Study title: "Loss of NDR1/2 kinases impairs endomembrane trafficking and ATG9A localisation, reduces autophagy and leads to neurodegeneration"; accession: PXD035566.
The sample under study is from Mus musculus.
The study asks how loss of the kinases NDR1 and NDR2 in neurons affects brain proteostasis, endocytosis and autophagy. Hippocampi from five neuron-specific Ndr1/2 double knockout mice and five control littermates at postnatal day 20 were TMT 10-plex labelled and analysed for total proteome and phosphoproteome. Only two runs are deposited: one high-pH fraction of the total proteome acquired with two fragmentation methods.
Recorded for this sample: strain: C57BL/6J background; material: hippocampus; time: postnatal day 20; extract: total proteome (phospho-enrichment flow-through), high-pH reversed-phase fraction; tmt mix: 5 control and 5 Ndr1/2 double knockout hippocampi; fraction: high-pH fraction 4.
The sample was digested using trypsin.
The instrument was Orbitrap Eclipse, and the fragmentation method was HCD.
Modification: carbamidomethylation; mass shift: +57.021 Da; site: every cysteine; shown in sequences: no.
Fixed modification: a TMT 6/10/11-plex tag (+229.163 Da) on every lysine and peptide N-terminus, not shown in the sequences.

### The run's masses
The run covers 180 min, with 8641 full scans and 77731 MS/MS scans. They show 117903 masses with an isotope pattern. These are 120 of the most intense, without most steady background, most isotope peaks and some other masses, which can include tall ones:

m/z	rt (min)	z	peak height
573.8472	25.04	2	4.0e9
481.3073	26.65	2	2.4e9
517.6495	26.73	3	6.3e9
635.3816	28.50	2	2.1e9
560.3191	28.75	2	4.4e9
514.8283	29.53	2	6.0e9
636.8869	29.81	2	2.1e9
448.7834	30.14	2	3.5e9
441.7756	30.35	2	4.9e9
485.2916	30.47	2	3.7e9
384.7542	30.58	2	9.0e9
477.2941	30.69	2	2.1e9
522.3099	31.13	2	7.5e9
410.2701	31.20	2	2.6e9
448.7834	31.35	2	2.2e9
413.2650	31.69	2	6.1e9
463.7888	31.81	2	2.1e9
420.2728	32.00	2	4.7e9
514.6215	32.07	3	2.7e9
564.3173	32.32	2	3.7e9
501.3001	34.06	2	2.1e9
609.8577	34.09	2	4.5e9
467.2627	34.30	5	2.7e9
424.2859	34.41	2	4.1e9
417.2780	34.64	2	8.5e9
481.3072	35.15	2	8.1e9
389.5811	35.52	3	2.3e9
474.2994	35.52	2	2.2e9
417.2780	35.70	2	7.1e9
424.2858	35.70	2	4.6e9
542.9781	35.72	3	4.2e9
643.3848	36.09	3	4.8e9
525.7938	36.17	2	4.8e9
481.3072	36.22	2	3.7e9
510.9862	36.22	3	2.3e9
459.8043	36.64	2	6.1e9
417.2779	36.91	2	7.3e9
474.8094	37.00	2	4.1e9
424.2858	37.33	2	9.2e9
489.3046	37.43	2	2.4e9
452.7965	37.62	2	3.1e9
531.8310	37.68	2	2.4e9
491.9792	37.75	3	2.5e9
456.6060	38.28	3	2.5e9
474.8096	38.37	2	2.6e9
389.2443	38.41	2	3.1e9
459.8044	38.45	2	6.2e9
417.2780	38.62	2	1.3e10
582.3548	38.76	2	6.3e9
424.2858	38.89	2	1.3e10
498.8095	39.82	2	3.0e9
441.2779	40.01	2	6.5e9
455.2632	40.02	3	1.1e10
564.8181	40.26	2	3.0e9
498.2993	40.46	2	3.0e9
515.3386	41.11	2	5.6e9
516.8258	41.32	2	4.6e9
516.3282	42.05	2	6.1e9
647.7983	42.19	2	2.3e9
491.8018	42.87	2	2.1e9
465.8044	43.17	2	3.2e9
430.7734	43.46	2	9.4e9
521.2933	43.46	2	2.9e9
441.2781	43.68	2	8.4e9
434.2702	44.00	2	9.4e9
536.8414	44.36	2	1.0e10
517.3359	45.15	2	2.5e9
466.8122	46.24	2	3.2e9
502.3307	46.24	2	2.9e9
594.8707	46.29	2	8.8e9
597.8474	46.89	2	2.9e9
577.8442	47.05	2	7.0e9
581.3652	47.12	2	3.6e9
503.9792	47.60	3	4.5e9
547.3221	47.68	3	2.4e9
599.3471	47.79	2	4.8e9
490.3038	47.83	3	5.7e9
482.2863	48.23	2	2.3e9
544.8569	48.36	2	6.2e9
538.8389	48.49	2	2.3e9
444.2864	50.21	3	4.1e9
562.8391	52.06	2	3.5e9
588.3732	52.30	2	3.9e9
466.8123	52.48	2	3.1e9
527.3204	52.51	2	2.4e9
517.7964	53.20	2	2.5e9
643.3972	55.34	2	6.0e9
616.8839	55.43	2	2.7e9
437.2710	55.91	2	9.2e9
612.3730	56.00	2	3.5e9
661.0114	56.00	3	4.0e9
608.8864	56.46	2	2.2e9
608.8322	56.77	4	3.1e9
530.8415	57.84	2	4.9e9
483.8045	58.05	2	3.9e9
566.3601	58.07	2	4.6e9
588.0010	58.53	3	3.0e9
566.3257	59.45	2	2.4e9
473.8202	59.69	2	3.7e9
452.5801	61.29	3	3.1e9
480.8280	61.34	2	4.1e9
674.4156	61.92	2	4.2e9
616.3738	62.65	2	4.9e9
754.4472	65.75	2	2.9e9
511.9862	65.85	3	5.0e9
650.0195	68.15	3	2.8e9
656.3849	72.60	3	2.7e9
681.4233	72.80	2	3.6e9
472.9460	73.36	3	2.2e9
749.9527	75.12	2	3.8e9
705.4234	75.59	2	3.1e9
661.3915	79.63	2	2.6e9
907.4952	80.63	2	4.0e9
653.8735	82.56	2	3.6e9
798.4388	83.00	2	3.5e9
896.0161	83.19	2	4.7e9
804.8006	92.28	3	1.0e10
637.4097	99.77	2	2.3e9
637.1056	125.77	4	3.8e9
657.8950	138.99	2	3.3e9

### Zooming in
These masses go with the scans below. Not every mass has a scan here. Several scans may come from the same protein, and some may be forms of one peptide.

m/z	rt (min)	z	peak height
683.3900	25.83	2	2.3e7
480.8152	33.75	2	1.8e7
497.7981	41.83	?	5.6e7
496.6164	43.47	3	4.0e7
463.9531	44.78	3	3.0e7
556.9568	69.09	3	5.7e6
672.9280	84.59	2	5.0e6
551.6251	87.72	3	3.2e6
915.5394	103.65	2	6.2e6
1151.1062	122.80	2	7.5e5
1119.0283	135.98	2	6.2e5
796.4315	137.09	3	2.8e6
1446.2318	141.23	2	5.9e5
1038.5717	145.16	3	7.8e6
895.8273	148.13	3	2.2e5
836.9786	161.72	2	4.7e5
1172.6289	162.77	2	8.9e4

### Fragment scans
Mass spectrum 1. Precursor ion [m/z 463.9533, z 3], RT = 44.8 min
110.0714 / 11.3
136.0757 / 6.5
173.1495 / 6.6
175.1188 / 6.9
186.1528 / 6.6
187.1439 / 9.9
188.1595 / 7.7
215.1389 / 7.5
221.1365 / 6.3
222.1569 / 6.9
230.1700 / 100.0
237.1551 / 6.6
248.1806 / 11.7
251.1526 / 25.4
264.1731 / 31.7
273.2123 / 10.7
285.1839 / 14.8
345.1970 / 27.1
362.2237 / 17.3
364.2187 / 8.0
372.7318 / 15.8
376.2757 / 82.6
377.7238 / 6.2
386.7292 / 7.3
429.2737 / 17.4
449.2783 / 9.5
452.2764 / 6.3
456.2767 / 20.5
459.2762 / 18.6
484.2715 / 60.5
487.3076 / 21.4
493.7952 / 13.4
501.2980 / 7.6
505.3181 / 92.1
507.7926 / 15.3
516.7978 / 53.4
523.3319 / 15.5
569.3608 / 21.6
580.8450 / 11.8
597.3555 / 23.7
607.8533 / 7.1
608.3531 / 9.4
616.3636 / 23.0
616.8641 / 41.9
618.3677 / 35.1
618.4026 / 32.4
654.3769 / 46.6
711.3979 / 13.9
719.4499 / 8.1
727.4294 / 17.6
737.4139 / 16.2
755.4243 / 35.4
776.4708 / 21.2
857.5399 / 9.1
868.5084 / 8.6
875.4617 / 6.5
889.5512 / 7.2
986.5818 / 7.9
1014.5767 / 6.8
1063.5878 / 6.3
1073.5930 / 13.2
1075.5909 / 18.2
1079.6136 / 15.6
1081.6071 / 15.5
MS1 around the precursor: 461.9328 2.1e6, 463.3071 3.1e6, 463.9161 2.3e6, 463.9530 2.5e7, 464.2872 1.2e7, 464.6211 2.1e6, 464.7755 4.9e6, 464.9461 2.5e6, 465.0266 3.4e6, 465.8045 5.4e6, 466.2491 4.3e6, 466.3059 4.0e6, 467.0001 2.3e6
Ion assignments:
376.2757,y1 +K
505.3181,y2 +E
618.4026,y3 +L
719.4499,y4 +T
776.4708,y5 +G
889.5512,y6 +I
523.3319,y7^2 +R
345.1970,b1 +D
501.2980,b2 +R
251.1526,b2^2
386.7292,b5^2 +IGT
1014.5767,b7 +LE
507.7926,b7^2
487.3076,y2-H2O
484.2715,b2-NH3
597.3555,b3-NH3
654.3769,b4-NH3
755.4243,b5-NH3
377.7238,b5-H2O^2
868.5084,b6-NH3
986.5818,a7
187.1439,int TL-CO
215.1389,int TL
230.1700,whole tag
Putative peptide: DRIGTLEK, probability 99%

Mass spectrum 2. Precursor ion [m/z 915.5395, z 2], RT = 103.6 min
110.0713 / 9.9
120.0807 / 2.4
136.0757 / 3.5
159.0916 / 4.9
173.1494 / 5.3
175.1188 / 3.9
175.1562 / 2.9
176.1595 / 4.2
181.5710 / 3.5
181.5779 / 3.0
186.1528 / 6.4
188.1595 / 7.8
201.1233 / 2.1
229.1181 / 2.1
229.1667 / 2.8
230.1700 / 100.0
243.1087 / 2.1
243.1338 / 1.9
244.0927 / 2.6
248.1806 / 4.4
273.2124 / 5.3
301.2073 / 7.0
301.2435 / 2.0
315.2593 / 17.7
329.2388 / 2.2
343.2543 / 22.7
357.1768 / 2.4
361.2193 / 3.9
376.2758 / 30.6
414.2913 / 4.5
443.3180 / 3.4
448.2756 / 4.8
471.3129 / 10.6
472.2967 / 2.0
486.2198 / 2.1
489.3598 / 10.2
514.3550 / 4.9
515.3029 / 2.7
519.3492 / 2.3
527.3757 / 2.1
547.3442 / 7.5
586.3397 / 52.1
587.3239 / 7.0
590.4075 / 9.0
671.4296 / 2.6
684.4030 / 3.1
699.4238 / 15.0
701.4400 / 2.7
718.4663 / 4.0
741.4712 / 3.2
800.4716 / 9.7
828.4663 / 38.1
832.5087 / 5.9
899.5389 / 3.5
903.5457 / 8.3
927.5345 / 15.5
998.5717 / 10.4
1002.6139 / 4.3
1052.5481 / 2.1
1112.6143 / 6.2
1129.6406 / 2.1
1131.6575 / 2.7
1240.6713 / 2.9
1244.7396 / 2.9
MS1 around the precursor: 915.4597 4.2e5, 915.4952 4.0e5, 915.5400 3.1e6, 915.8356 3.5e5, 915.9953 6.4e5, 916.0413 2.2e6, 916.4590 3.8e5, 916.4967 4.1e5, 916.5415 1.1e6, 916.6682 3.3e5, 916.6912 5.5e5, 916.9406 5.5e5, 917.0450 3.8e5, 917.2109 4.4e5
Ion assignments:
376.2758,y1 +K
489.3598,y2 +L
590.4075,y3 +T
718.4663,y4 +Q
832.5087,y5 +N
903.5457,y6 +A
1002.6139,y7 +V
1131.6575,y8 +E
1244.7396,y9 +L
343.2543,b1 +L
471.3129,b2 +Q
586.3397,b3 +D
699.4238,b4 +L
828.4663,b5 +E
927.5345,b6 +V
998.5717,b7 +A
1112.6143,b8 +N
1240.6713,b9 +Q
701.4400,y4-NH3
315.2593,a1
443.3180,a2
671.4296,a4
800.4716,a5
899.5389,a6
201.1233,int DL-CO
229.1181,int DL
243.1087,int NQ
243.1338,int LE
244.0927,int QD
357.1768,int QDL
486.2198,int QDLE
230.1700,whole tag
Putative peptide: LQDLEVANQTLK, probability 99%

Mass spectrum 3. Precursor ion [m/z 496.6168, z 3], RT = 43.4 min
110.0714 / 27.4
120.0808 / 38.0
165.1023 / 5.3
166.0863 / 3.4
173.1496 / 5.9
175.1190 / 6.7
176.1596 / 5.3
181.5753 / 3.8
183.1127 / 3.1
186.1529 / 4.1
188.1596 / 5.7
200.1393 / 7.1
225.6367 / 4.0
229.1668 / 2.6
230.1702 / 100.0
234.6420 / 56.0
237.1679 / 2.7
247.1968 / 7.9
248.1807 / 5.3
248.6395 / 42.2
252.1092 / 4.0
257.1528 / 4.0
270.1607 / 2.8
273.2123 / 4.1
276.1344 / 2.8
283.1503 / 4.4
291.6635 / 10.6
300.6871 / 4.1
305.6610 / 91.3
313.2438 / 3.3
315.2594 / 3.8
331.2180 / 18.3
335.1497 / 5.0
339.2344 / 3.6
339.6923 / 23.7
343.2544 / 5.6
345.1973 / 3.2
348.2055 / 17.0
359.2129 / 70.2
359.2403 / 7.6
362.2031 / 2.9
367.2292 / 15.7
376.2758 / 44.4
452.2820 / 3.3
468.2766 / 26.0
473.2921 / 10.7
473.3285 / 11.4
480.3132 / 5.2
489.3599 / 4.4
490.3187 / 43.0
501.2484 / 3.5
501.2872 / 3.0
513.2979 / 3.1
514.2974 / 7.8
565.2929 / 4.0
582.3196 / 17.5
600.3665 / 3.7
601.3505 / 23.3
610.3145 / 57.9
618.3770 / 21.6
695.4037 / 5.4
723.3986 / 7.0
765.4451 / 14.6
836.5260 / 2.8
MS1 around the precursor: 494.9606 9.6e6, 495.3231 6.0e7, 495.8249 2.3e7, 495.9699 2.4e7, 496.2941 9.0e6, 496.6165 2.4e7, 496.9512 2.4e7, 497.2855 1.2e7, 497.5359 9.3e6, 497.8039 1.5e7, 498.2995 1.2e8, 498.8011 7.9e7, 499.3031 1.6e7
Ion assignments:
376.2758,y1 +K
490.3187,y2 +N
618.3770,y3 +Q
765.4451,y4 +F
359.2129,b1 +E
248.6395,b2^2 +H
610.3145,b3 +N
305.6610,b3^2
723.3986,b4 +I
362.2031,b4^2
473.2921,y2-NH3
600.3665,y3-H2O
601.3505,y3-NH3
331.2180,a1
468.2766,a2
582.3196,a3
695.4037,a4
252.1092,int HN
276.1344,int FQ
110.0714,immonium H
120.0808,immonium F
230.1702,whole tag
Putative peptide: EHNIFQNK, probability 99%

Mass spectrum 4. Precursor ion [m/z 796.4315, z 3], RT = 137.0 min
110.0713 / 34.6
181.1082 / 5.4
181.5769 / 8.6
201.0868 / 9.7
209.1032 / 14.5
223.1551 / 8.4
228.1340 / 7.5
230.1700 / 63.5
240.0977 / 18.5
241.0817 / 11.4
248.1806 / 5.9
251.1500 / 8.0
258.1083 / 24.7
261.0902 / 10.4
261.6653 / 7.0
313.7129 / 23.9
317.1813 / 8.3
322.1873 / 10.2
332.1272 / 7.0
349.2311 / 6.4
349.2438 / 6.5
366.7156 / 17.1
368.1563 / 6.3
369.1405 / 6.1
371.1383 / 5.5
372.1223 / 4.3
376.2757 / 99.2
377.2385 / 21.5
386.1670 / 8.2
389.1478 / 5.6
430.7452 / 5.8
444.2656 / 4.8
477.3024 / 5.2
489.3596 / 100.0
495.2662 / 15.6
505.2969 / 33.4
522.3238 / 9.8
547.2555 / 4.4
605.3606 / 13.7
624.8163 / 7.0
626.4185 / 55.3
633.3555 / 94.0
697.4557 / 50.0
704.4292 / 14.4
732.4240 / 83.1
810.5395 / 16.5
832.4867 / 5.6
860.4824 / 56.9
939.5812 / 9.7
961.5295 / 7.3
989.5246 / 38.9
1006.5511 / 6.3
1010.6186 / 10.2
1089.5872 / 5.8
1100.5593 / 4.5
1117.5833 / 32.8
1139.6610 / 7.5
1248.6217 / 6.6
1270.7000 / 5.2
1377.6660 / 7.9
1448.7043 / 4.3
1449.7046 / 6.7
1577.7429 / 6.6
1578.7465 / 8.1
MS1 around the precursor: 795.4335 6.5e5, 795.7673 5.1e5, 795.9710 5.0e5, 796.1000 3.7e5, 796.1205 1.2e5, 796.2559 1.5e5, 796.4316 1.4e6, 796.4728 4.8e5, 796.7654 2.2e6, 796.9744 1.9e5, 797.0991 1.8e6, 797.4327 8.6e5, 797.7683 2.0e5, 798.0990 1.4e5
Ion assignments:
376.2757,y1 +K
489.3596,y2 +L
626.4185,y3 +H
313.7129,y3^2
697.4557,y4 +A
349.2311,y4^2
810.5395,y5 +I
939.5812,y6 +E
1010.6186,y7 +A
1139.6610,y8 +E
1270.7000,y9 +M
377.2385,b1 +F
505.2969,b2 +Q
633.3555,b3 +Q
732.4240,b4 +V
860.4824,b5 +Q
989.5246,b6 +E
1117.5833,b7 +Q
1248.6217,b8 +M
1377.6660,b9 +E
1448.7043,b10 +A
1577.7429,b11 +E
1100.5593,b7-NH3
349.2438,a1
477.3024,a2
605.3606,a3
704.4292,a4
832.4867,a5
961.5295,a6
1089.5872,a7
181.1082,int AH-CO
201.0868,int EA
209.1032,int AH
223.1551,int HL-CO
228.1340,int QV
240.0977,int QE-H2O
251.1500,int HL
258.1083,int QE
261.0902,int ME
322.1873,int IAH
332.1272,int MEA
368.1563,int QEQ-H2O
371.1383,int EQM-H2O
386.1670,int QEQ
389.1478,int EQM
110.0713,immonium H
230.1700,whole tag
1449.7046,b10+i
1578.7465,b11+i
Putative peptide: FQQVQEQMEAEIAHLK, probability 99%

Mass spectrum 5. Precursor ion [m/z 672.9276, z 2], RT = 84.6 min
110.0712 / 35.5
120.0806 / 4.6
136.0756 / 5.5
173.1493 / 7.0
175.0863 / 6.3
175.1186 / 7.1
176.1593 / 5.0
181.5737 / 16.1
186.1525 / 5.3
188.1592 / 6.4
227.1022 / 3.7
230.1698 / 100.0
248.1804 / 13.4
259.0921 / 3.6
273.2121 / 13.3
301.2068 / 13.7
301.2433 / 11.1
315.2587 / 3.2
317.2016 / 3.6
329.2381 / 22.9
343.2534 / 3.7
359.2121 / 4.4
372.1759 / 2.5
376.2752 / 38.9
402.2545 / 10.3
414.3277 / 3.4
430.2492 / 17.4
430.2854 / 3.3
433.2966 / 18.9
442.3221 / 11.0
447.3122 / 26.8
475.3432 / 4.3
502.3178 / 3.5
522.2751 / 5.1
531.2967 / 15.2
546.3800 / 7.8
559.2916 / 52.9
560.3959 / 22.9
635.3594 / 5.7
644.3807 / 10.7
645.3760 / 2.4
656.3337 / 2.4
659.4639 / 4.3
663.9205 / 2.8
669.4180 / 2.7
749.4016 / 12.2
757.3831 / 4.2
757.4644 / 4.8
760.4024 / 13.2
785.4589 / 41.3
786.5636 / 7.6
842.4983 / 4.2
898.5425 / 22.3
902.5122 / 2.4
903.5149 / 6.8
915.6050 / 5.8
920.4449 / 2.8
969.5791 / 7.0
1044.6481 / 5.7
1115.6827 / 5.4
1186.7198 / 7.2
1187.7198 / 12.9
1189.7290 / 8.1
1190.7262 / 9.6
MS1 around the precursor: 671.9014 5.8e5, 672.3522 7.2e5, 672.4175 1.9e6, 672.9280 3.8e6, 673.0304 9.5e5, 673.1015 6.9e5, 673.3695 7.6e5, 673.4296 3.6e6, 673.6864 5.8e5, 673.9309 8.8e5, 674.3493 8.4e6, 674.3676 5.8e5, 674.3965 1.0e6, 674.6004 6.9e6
Ion assignments:
376.2752,y1 +K
447.3122,y2 +A
560.3959,y3 +I
786.5636,y5 +II
915.6050,y6 +E
1044.6481,y7 +E
301.2068,b1 +A
430.2492,b2 +E
559.2916,b3 +E
785.4589,b5 +II
898.5425,b6 +I
969.5791,b7 +A
430.2854,y2-NH3
273.2121,a1
402.2545,a2
531.2967,a3
757.4644,a5
663.9205,precursor-H2O^2
259.0921,int EE
372.1759,int EEI
230.1698,whole tag
Putative peptide: AEEIIIAK, probability 85%; something else, probability 15%

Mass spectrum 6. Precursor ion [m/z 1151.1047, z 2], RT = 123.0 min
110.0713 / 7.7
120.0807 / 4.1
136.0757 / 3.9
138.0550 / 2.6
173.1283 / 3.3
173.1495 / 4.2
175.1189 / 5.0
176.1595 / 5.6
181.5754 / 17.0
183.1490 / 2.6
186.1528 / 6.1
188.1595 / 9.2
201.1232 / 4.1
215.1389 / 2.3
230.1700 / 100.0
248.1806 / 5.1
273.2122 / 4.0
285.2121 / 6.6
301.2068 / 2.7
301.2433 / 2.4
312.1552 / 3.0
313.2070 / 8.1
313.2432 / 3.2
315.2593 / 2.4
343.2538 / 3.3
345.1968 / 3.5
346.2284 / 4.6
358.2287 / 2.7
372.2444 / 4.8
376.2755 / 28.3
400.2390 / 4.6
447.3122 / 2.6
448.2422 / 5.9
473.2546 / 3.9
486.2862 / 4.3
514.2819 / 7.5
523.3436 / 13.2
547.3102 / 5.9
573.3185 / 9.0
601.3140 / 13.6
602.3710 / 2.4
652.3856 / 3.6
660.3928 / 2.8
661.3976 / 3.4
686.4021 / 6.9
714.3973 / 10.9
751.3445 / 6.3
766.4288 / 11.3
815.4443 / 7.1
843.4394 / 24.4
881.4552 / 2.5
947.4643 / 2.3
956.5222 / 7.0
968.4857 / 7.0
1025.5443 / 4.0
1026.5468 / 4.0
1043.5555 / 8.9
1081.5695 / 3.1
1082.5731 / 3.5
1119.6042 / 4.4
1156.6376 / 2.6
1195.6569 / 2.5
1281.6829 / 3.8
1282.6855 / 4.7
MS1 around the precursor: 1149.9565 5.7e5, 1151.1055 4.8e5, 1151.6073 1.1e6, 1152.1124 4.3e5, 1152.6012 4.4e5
Ion assignments:
376.2755,y1 +K
523.3436,y2 +F
652.3856,y3 +E
766.4288,y4 +N
881.4552,y5 +D
968.4857,y6 +S
1081.5695,y7 +I
1281.6829,y9 +SL
400.2390,b2-CH4SO
514.2819,b3-CH4SO
601.3140,b4-CH4SO
714.3973,b5-CH4SO
843.4394,b6-CH4SO
956.5222,b7-CH4SO
1043.5555,b8-CH4SO
1156.6376,b9-CH4SO
120.0807,immonium F
230.1700,whole tag
1082.5731,y7+i
1282.6855,y9+i
Putative peptide: M[Oxidation]SNSLEISLISDNEFK, probability 99%

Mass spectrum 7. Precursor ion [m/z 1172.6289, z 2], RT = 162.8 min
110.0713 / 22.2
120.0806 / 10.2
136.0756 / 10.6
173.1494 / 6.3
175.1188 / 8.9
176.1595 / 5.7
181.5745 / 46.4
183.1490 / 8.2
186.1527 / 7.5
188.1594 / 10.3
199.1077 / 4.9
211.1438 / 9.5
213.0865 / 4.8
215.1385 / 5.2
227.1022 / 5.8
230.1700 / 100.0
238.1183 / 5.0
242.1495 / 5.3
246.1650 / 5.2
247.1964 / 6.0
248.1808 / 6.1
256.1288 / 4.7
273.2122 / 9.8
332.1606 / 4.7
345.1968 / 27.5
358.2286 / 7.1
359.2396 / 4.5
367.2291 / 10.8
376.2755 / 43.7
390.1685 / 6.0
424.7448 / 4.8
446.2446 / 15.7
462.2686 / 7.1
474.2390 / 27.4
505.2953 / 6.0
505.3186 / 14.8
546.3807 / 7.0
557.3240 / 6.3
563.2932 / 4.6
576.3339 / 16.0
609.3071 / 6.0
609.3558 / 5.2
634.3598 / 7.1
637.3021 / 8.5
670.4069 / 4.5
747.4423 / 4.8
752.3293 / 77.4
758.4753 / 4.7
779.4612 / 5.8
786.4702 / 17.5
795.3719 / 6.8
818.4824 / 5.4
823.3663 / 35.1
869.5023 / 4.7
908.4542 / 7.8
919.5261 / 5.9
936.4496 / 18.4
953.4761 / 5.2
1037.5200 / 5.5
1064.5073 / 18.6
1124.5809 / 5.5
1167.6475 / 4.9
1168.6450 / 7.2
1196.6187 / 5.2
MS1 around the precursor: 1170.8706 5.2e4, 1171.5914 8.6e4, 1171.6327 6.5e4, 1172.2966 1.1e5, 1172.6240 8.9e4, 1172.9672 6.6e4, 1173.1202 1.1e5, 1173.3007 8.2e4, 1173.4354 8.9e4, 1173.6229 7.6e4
Ion assignments:
376.2755,y1 +K
505.3186,y2 +E
634.3598,y3 +E
747.4423,y4 +L
818.4824,y5 +A
919.5261,y6 +T
1167.6475,y8 +TF
345.1968,b1 +D
474.2390,b2 +E
637.3021,b3 +Y
752.3293,b4 +D
823.3663,b5 +A
936.4496,b6 +L
1064.5073,b7 +Q
446.2446,a2
609.3071,a3
795.3719,a5
908.4542,a6
215.1385,int IT
242.1495,int LQ
120.0806,immonium F
136.0756,immonium Y
230.1700,whole tag
1168.6450,y8+i
Putative peptide: DEYDALQITFTALEEK, probability 90%

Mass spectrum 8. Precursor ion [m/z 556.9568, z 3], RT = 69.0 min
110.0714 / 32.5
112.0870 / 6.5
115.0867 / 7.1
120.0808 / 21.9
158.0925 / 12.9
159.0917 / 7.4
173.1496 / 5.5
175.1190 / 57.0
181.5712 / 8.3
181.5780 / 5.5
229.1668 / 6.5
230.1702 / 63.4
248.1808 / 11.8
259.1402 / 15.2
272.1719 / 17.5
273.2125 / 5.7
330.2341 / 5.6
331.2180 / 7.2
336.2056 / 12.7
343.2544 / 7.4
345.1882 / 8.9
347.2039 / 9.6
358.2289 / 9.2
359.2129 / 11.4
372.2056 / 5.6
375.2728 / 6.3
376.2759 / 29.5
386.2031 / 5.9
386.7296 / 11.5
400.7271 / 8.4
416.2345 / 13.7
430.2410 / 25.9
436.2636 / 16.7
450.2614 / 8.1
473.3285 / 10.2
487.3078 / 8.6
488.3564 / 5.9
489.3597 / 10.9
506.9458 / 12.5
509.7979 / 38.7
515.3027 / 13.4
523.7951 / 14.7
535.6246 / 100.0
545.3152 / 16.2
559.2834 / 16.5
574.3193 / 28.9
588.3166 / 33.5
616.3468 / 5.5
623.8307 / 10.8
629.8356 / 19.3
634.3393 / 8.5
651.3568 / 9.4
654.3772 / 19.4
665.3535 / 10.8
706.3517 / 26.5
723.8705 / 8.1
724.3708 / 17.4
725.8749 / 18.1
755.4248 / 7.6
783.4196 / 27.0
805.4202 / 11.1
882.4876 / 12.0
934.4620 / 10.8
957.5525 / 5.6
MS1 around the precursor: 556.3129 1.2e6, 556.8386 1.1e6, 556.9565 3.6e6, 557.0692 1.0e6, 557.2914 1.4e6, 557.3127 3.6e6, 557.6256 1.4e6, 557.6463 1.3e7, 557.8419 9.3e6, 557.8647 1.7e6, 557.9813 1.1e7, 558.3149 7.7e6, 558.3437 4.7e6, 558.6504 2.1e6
Ion assignments:
175.1190,y1 +R
347.2039,y3 +AT
359.2129,b1 +E
416.2345,b2 +G
515.3027,b3 +V
336.2056,b4^2 +R
400.7271,b5^2 +E
450.2614,b6^2 +V
523.7951,b7^2 +F
588.3166,b8^2 +E
158.0925,y1-NH3
259.1402,y2-NH3
430.2410,y4-CH4SO
559.2834,y5-CH4SO
706.3517,y6-CH4SO
805.4202,y7-CH4SO
934.4620,y8-CH4SO
654.3772,b4-NH3
783.4196,b5-NH3
882.4876,b6-NH3
331.2180,a1
487.3078,a3
535.6246,precursor-CH4SO^3
112.0870,immonium R-NH3
120.0808,immonium F
230.1702,whole tag
Putative peptide: EGVREVFEM[Oxidation]ATR, probability 99%

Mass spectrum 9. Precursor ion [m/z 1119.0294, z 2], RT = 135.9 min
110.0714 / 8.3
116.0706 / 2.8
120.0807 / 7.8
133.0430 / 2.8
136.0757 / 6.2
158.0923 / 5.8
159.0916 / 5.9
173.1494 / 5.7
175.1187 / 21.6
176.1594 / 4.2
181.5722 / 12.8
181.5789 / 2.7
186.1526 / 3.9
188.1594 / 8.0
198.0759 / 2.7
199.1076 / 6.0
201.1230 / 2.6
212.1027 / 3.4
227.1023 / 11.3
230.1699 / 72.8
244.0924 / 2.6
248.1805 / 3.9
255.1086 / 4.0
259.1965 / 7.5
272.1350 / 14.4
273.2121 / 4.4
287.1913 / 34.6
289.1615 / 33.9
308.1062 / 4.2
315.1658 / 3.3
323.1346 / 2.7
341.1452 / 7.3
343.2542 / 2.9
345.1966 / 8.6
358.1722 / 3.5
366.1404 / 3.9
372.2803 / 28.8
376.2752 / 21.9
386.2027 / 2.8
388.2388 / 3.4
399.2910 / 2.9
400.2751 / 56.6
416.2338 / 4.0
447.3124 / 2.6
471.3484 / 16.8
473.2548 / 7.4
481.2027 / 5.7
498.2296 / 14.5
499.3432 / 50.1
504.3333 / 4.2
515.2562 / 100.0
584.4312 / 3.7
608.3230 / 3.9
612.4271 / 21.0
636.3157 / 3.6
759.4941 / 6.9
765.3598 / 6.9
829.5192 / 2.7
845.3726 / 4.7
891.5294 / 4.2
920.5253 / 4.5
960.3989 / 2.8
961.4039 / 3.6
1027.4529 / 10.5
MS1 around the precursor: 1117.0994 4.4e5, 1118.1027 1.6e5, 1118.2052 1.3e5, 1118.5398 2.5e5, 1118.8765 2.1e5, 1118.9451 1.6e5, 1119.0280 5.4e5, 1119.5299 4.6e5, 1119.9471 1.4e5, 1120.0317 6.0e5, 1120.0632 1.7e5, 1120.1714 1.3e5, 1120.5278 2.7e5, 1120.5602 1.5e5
Ion assignments:
175.1187,y1 +R
289.1615,y2 +N
515.2562,y4 +PE
845.3726,y7 +TND
960.3989,y8 +D
287.1913,b1 +G
400.2751,b2 +L
499.3432,b3 +V
612.4271,b4 +I
759.4941,b5 +F
158.0923,y1-NH3
272.1350,y2-NH3
498.2296,y4-NH3
259.1965,a1
372.2803,a2
471.3484,a3
584.4312,a4
199.1076,int PE-CO
227.1023,int PE
244.0924,int EN
308.1062,int FC
323.1346,int PEN-H2O
341.1452,int PEN
120.0807,immonium F
133.0430,immonium C(cam)
159.0916,immonium W
230.1699,whole tag
Putative peptide: GLVIFCWGDDTNDPENR, probability 99%

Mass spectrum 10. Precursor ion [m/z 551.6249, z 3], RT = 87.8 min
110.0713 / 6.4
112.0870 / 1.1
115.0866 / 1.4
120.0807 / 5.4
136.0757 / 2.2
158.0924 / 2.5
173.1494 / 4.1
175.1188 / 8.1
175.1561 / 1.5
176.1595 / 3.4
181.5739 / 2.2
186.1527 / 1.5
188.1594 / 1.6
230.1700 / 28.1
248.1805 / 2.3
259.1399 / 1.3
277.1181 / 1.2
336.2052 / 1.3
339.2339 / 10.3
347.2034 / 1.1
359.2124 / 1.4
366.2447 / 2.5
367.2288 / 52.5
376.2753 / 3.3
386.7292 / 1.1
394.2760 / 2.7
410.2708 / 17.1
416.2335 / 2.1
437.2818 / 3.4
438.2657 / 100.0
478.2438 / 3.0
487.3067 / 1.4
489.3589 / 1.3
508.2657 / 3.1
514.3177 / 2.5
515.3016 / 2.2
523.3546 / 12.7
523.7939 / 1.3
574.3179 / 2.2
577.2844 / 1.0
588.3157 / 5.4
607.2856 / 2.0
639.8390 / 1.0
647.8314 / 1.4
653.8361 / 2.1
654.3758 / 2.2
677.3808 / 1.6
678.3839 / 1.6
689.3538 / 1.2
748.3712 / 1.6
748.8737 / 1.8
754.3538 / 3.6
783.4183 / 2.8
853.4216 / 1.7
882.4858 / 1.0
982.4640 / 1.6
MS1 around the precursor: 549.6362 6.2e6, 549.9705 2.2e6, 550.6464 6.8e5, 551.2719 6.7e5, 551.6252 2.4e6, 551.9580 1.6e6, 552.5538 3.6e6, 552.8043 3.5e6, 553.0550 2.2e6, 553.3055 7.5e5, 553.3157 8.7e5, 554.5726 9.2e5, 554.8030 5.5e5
Relative to scan 8, the neutral mass is about 16.00 Da lighter. Shared peaks include that scan's b1, b2, b3, b4^2, b7^2, b8^2, y1 and y3.
Ion assignments:
175.1188,y1 +R
347.2034,y3 +AT
478.2438,y4 +M
607.2856,y5 +E
754.3538,y6 +F
853.4216,y7 +V
982.4640,y8 +E
647.8314,y11^2 +GVR
359.2124,b1 +E
416.2335,b2 +G
515.3016,b3 +V
336.2052,b4^2 +R
523.7939,b7^2 +EVF
588.3157,b8^2 +E
653.8361,b9^2 +M
689.3538,b10^2 +A
158.0924,y1-NH3
259.1399,y2-NH3
654.3758,b4-NH3
783.4183,b5-NH3
882.4858,b6-NH3
487.3067,a3
112.0870,immonium R-NH3
120.0807,immonium F
230.1700,whole tag
Putative peptide: EGVREVFEMATR, probability 99%

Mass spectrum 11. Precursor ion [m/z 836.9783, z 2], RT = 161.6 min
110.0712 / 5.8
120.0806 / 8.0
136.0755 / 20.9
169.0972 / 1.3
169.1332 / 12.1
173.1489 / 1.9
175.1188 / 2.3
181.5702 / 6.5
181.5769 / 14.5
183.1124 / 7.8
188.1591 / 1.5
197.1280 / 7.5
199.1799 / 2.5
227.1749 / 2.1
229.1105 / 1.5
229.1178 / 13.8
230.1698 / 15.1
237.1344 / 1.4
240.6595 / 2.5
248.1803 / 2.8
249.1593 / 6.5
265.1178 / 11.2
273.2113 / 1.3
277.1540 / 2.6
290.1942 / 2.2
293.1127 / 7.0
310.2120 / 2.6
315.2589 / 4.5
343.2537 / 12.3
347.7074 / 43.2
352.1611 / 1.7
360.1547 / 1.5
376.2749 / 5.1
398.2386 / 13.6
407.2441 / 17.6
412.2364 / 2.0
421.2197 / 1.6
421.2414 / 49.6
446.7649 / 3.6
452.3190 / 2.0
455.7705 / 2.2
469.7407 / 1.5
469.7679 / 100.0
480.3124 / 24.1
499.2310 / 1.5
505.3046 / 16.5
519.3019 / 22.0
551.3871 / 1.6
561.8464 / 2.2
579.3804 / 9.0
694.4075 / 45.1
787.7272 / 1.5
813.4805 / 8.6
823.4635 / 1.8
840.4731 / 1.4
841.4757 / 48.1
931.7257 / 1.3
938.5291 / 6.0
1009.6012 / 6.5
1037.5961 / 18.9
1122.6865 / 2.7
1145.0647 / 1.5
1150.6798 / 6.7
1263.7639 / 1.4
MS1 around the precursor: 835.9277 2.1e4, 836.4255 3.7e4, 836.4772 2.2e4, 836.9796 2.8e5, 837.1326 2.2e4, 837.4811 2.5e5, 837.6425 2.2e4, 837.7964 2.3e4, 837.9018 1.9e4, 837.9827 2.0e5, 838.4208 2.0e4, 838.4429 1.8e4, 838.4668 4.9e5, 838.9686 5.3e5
Ion assignments:
343.2537,b1 +I
480.3124,b2 +H
579.3804,b3 +V
694.4075,b4 +D
841.4757,b5 +F
938.5291,b6 +P
469.7679,b6^2
1037.5961,b7 +V
519.3019,b7^2
1150.6798,b8 +I
1263.7639,b9 +L
229.1178,y2-H2O
823.4635,b5-H2O
315.2589,a1
452.3190,a2
551.3871,a3
813.4805,a5
1009.6012,a7
1122.6865,a8
169.1332,int PV-CO
197.1280,int PV
199.1799,int IL-CO
227.1749,int IL
237.1344,int HV
249.1593,int LY-CO
265.1178,int YE-CO
277.1540,int LY
293.1127,int YE
310.2120,int PVI
352.1611,int HVD
360.1547,int DFP
499.2310,int HVDF
110.0712,immonium H
120.0806,immonium F
136.0755,immonium Y
230.1698,whole tag
Putative peptide: IHVDFPVILYEV, probability 99%

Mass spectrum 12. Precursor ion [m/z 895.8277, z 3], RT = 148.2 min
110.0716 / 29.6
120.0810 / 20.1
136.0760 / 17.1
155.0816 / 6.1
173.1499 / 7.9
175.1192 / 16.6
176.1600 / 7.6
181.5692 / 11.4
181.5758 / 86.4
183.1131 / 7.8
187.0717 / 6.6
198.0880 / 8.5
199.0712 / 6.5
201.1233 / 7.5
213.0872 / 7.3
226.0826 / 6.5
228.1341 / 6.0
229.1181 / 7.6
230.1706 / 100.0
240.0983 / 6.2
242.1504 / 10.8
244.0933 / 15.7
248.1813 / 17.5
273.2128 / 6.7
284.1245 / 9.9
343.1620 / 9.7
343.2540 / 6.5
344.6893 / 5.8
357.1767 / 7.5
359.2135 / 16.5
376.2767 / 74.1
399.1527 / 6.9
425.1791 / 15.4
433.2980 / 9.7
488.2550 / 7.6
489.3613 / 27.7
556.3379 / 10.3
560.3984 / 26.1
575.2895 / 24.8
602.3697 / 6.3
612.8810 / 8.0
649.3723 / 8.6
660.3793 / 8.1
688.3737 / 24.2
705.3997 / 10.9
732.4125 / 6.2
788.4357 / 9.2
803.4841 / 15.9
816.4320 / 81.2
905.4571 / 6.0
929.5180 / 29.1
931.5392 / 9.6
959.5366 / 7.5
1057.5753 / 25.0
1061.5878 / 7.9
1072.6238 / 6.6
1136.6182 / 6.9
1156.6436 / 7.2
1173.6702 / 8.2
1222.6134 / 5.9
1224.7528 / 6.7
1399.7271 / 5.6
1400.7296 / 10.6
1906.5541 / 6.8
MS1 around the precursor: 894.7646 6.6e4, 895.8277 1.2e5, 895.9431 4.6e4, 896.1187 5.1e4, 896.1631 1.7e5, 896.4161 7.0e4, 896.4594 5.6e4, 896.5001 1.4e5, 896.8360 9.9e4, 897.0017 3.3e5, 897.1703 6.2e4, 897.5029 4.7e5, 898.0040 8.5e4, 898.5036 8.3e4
Ion assignments:
376.2767,y1 +K
489.3613,y2 +L
560.3984,y3 +A
803.4841,y5 +NE
931.5392,y6 +Q
1173.6702,y8 +LE
359.2135,b1 +E
488.2550,b2 +E
575.2895,b3 +S
688.3737,b4 +L
816.4320,b5 +Q
929.5180,b6 +I
1057.5753,b7 +Q
1156.6436,b8 +V
1399.7271,b10 +QD
660.3793,a4
788.4357,a5
343.1620,int VQD
357.1767,int QDI
230.1706,whole tag
Putative peptide: EESLQIQVQDILEQNEALK, probability 99%

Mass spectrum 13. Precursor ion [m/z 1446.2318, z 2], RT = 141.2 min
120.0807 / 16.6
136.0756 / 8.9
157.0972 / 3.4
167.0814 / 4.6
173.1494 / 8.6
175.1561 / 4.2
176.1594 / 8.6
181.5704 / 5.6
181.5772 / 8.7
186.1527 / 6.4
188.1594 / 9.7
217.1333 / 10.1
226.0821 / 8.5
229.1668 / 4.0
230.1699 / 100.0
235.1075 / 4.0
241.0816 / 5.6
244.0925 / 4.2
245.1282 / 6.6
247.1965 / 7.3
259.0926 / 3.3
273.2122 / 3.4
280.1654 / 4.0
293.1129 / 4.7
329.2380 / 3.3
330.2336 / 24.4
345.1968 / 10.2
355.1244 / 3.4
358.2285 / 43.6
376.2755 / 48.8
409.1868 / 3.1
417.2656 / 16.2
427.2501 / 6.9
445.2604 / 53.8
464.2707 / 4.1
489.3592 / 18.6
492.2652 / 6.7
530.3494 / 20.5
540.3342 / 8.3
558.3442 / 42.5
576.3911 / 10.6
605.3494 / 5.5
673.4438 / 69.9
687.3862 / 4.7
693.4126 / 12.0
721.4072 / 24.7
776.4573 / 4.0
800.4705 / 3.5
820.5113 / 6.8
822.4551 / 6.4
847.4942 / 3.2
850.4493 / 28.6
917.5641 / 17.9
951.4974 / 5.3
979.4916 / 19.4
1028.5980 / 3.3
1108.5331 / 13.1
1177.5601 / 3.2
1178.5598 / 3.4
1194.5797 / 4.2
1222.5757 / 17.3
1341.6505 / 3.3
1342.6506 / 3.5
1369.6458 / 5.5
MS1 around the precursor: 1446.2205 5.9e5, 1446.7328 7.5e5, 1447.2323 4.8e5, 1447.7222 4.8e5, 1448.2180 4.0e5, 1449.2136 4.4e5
Ion assignments:
376.2755,y1 +K
489.3592,y2 +L
576.3911,y3 +S
673.4438,y4 +P
820.5113,y5 +F
917.5641,y6 +P
358.2285,b1 +Q
445.2604,b2 +S
558.3442,b3 +L
721.4072,b4 +Y
850.4493,b5 +E
979.4916,b6 +E
1108.5331,b7 +E
1222.5757,b8 +N
1369.6458,b9 +F
1028.5980,y7-NH3
427.2501,b2-H2O
540.3342,b3-H2O
330.2336,a1
417.2656,a2
530.3494,a3
693.4126,a4
822.4551,a5
951.4974,a6
1194.5797,a8
1341.6505,a9
217.1333,int PF-CO
226.0821,int EN-H2O
235.1075,int FS
241.0816,int EE-H2O
244.0925,int EN
245.1282,int PF
259.0926,int EE
293.1129,int YE
409.1868,int NFF
120.0807,immonium F
136.0756,immonium Y
230.1699,whole tag
1342.6506,a9+i
Putative peptide: QSLYEEENFFSENQPFPSLK, probability 99%

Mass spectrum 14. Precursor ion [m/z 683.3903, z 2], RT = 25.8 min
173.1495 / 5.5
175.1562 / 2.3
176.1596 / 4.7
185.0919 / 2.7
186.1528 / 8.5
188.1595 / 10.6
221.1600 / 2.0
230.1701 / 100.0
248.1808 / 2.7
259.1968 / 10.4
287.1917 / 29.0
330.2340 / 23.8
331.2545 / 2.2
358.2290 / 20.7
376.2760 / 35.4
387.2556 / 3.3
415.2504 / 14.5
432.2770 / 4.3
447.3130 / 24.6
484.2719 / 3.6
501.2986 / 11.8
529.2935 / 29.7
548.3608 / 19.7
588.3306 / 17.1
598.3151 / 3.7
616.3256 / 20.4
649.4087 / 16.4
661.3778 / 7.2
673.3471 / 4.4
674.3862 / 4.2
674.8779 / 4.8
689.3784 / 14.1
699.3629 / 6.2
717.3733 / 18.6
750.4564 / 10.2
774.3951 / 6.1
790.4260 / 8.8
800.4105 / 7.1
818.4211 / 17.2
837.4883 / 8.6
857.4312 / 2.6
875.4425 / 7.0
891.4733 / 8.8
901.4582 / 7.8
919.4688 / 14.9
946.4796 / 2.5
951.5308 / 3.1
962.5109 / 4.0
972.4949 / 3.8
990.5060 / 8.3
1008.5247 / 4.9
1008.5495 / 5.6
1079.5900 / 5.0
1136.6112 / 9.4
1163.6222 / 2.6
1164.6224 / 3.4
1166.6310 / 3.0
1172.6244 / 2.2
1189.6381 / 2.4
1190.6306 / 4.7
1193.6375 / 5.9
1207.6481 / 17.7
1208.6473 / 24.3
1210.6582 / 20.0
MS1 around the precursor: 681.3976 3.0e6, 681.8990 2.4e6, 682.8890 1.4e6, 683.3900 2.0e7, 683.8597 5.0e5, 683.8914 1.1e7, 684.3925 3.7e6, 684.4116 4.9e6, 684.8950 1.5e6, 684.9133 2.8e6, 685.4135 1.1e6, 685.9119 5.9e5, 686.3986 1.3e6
Ion assignments:
376.2760,y1 +K
447.3130,y2 +A
548.3608,y3 +T
649.4087,y4 +T
750.4564,y5 +T
837.4883,y6 +S
951.5308,y7 +N
1008.5495,y8 +G
1079.5900,y9 +A
287.1917,b1 +G
358.2290,b2 +A
415.2504,b3 +G
529.2935,b4 +N
616.3256,b5 +S
717.3733,b6 +T
818.4211,b7 +T
919.4688,b8 +T
990.5060,b9 +A
598.3151,b5-H2O
699.3629,b6-H2O
800.4105,b7-H2O
901.4582,b8-H2O
972.4949,b9-H2O
259.1968,a1
330.2340,a2
387.2556,a3
501.2986,a4
588.3306,a5
689.3784,a6
790.4260,a7
891.4733,a8
962.5109,a9
674.3862,precursor-H2O^2
674.8779,precursor-NH3^2
230.1701,whole tag
Putative peptide: GAGNSTTTAK, probability 99%

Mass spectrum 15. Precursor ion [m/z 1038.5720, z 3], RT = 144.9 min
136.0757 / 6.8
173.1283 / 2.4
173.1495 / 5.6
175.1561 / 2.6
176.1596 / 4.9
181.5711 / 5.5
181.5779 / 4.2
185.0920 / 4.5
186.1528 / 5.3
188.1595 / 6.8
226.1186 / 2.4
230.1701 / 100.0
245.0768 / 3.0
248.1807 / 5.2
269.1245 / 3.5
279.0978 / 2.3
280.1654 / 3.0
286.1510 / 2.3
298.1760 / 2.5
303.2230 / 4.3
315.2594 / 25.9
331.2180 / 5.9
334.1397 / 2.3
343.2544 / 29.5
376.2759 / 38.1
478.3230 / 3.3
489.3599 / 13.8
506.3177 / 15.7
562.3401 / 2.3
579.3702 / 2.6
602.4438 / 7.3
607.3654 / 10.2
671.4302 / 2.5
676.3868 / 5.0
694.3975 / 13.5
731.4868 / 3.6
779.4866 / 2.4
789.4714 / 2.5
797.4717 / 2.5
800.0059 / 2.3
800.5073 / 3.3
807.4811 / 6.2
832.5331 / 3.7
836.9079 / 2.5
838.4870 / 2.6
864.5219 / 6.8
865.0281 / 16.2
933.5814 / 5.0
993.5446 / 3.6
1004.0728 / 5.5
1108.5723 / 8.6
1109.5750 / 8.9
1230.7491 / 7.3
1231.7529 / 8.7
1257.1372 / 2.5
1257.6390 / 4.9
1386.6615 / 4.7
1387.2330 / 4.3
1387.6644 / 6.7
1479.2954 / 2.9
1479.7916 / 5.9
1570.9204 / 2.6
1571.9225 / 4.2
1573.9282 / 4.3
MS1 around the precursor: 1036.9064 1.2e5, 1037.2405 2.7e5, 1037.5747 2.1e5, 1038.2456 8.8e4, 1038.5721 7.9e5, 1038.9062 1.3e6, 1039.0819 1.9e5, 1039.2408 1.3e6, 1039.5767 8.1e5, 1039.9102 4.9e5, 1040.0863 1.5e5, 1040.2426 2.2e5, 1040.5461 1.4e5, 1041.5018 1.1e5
Ion assignments:
376.2759,y1 +K
489.3599,y2 +L
602.4438,y3 +I
731.4868,y4 +E
832.5331,y5 +T
933.5814,y6 +T
1230.7491,y9 +PSI
800.0059,y12^2 +RVL
864.5219,y13^2 +E
343.2544,b1 +I
506.3177,b2 +Y
607.3654,b3 +T
694.3975,b4 +S
807.4811,b5 +I
993.5446,b7 +GE
1108.5723,b8 +D
1386.6615,b10 +YD
676.3868,b4-H2O
789.4714,b5-H2O
315.2594,a1
478.3230,a2
579.3702,a3
779.4866,a5
185.0920,int PS
245.0768,int ED
279.0978,int DY
280.1654,int LPS-H2O
286.1510,int ER
298.1760,int LPS
136.0757,immonium Y
230.1701,whole tag
800.5073,y12^2+i
1109.5750,b8+i
1231.7529,y9+i
1387.6644,b10+i
Putative peptide: IYTSIGEDYDERVLPSITTEILK, probability 99%

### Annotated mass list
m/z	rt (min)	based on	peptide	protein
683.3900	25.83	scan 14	GAGNSTTTAK	Gpcpd1
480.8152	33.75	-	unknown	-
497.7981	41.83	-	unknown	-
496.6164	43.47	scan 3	EHNIFQNK	Ktn1
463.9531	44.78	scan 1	DRIGTLEK	Ktn1
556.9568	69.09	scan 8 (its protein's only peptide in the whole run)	EGVREVFEM[Oxidation]ATR	Rhoc (rests on one peptide)
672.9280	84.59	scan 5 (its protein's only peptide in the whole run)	AEEIIIAK	Tbce (rests on one peptide)
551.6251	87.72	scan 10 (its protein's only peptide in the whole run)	EGVREVFEMATR	Rhoc (rests on one peptide)
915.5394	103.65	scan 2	LQDLEVANQTLK	Atg16l1
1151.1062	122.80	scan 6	M[Oxidation]SNSLEISLISDNEFK	Gpcpd1
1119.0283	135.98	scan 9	GLVIFCWGDDTNDPENR	Gpcpd1
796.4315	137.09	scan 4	FQQVQEQMEAEIAHLK	Ktn1
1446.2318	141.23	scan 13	QSLYEEENFFSENQPFPSLK	Gpcpd1
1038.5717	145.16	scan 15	IYTSIGEDYDERVLPSITTEILK	Phb1
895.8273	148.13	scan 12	EESLQIQVQDILEQNEALK	Ktn1
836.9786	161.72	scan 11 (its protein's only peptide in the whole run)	IHVDFPVILYEV	Tusc2 (rests on one peptide)
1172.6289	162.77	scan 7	DEYDALQITFTALEEK	Atg16l1

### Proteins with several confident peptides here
- Scans 1, 3, 4 and 12: 4 peptides of Kinectin (Ktn1, Q61595). These scans cover residues 381-396, 411-426 and 567-585 of its 1327 residues.
- Scans 2 and 7: 2 peptides of Autophagy-related protein 16-1 (Atg16l1, Q8C0J2). These scans cover residues 152-179 of its 607 residues.
- Scans 6, 9, 13 and 14: 4 peptides of Glycerophosphocholine phosphodiesterase GPCPD1 (Gpcpd1, Q8C0L9). These scans cover residues 185-200, 328-337, 426-445 and 582-598 of its 675 residues.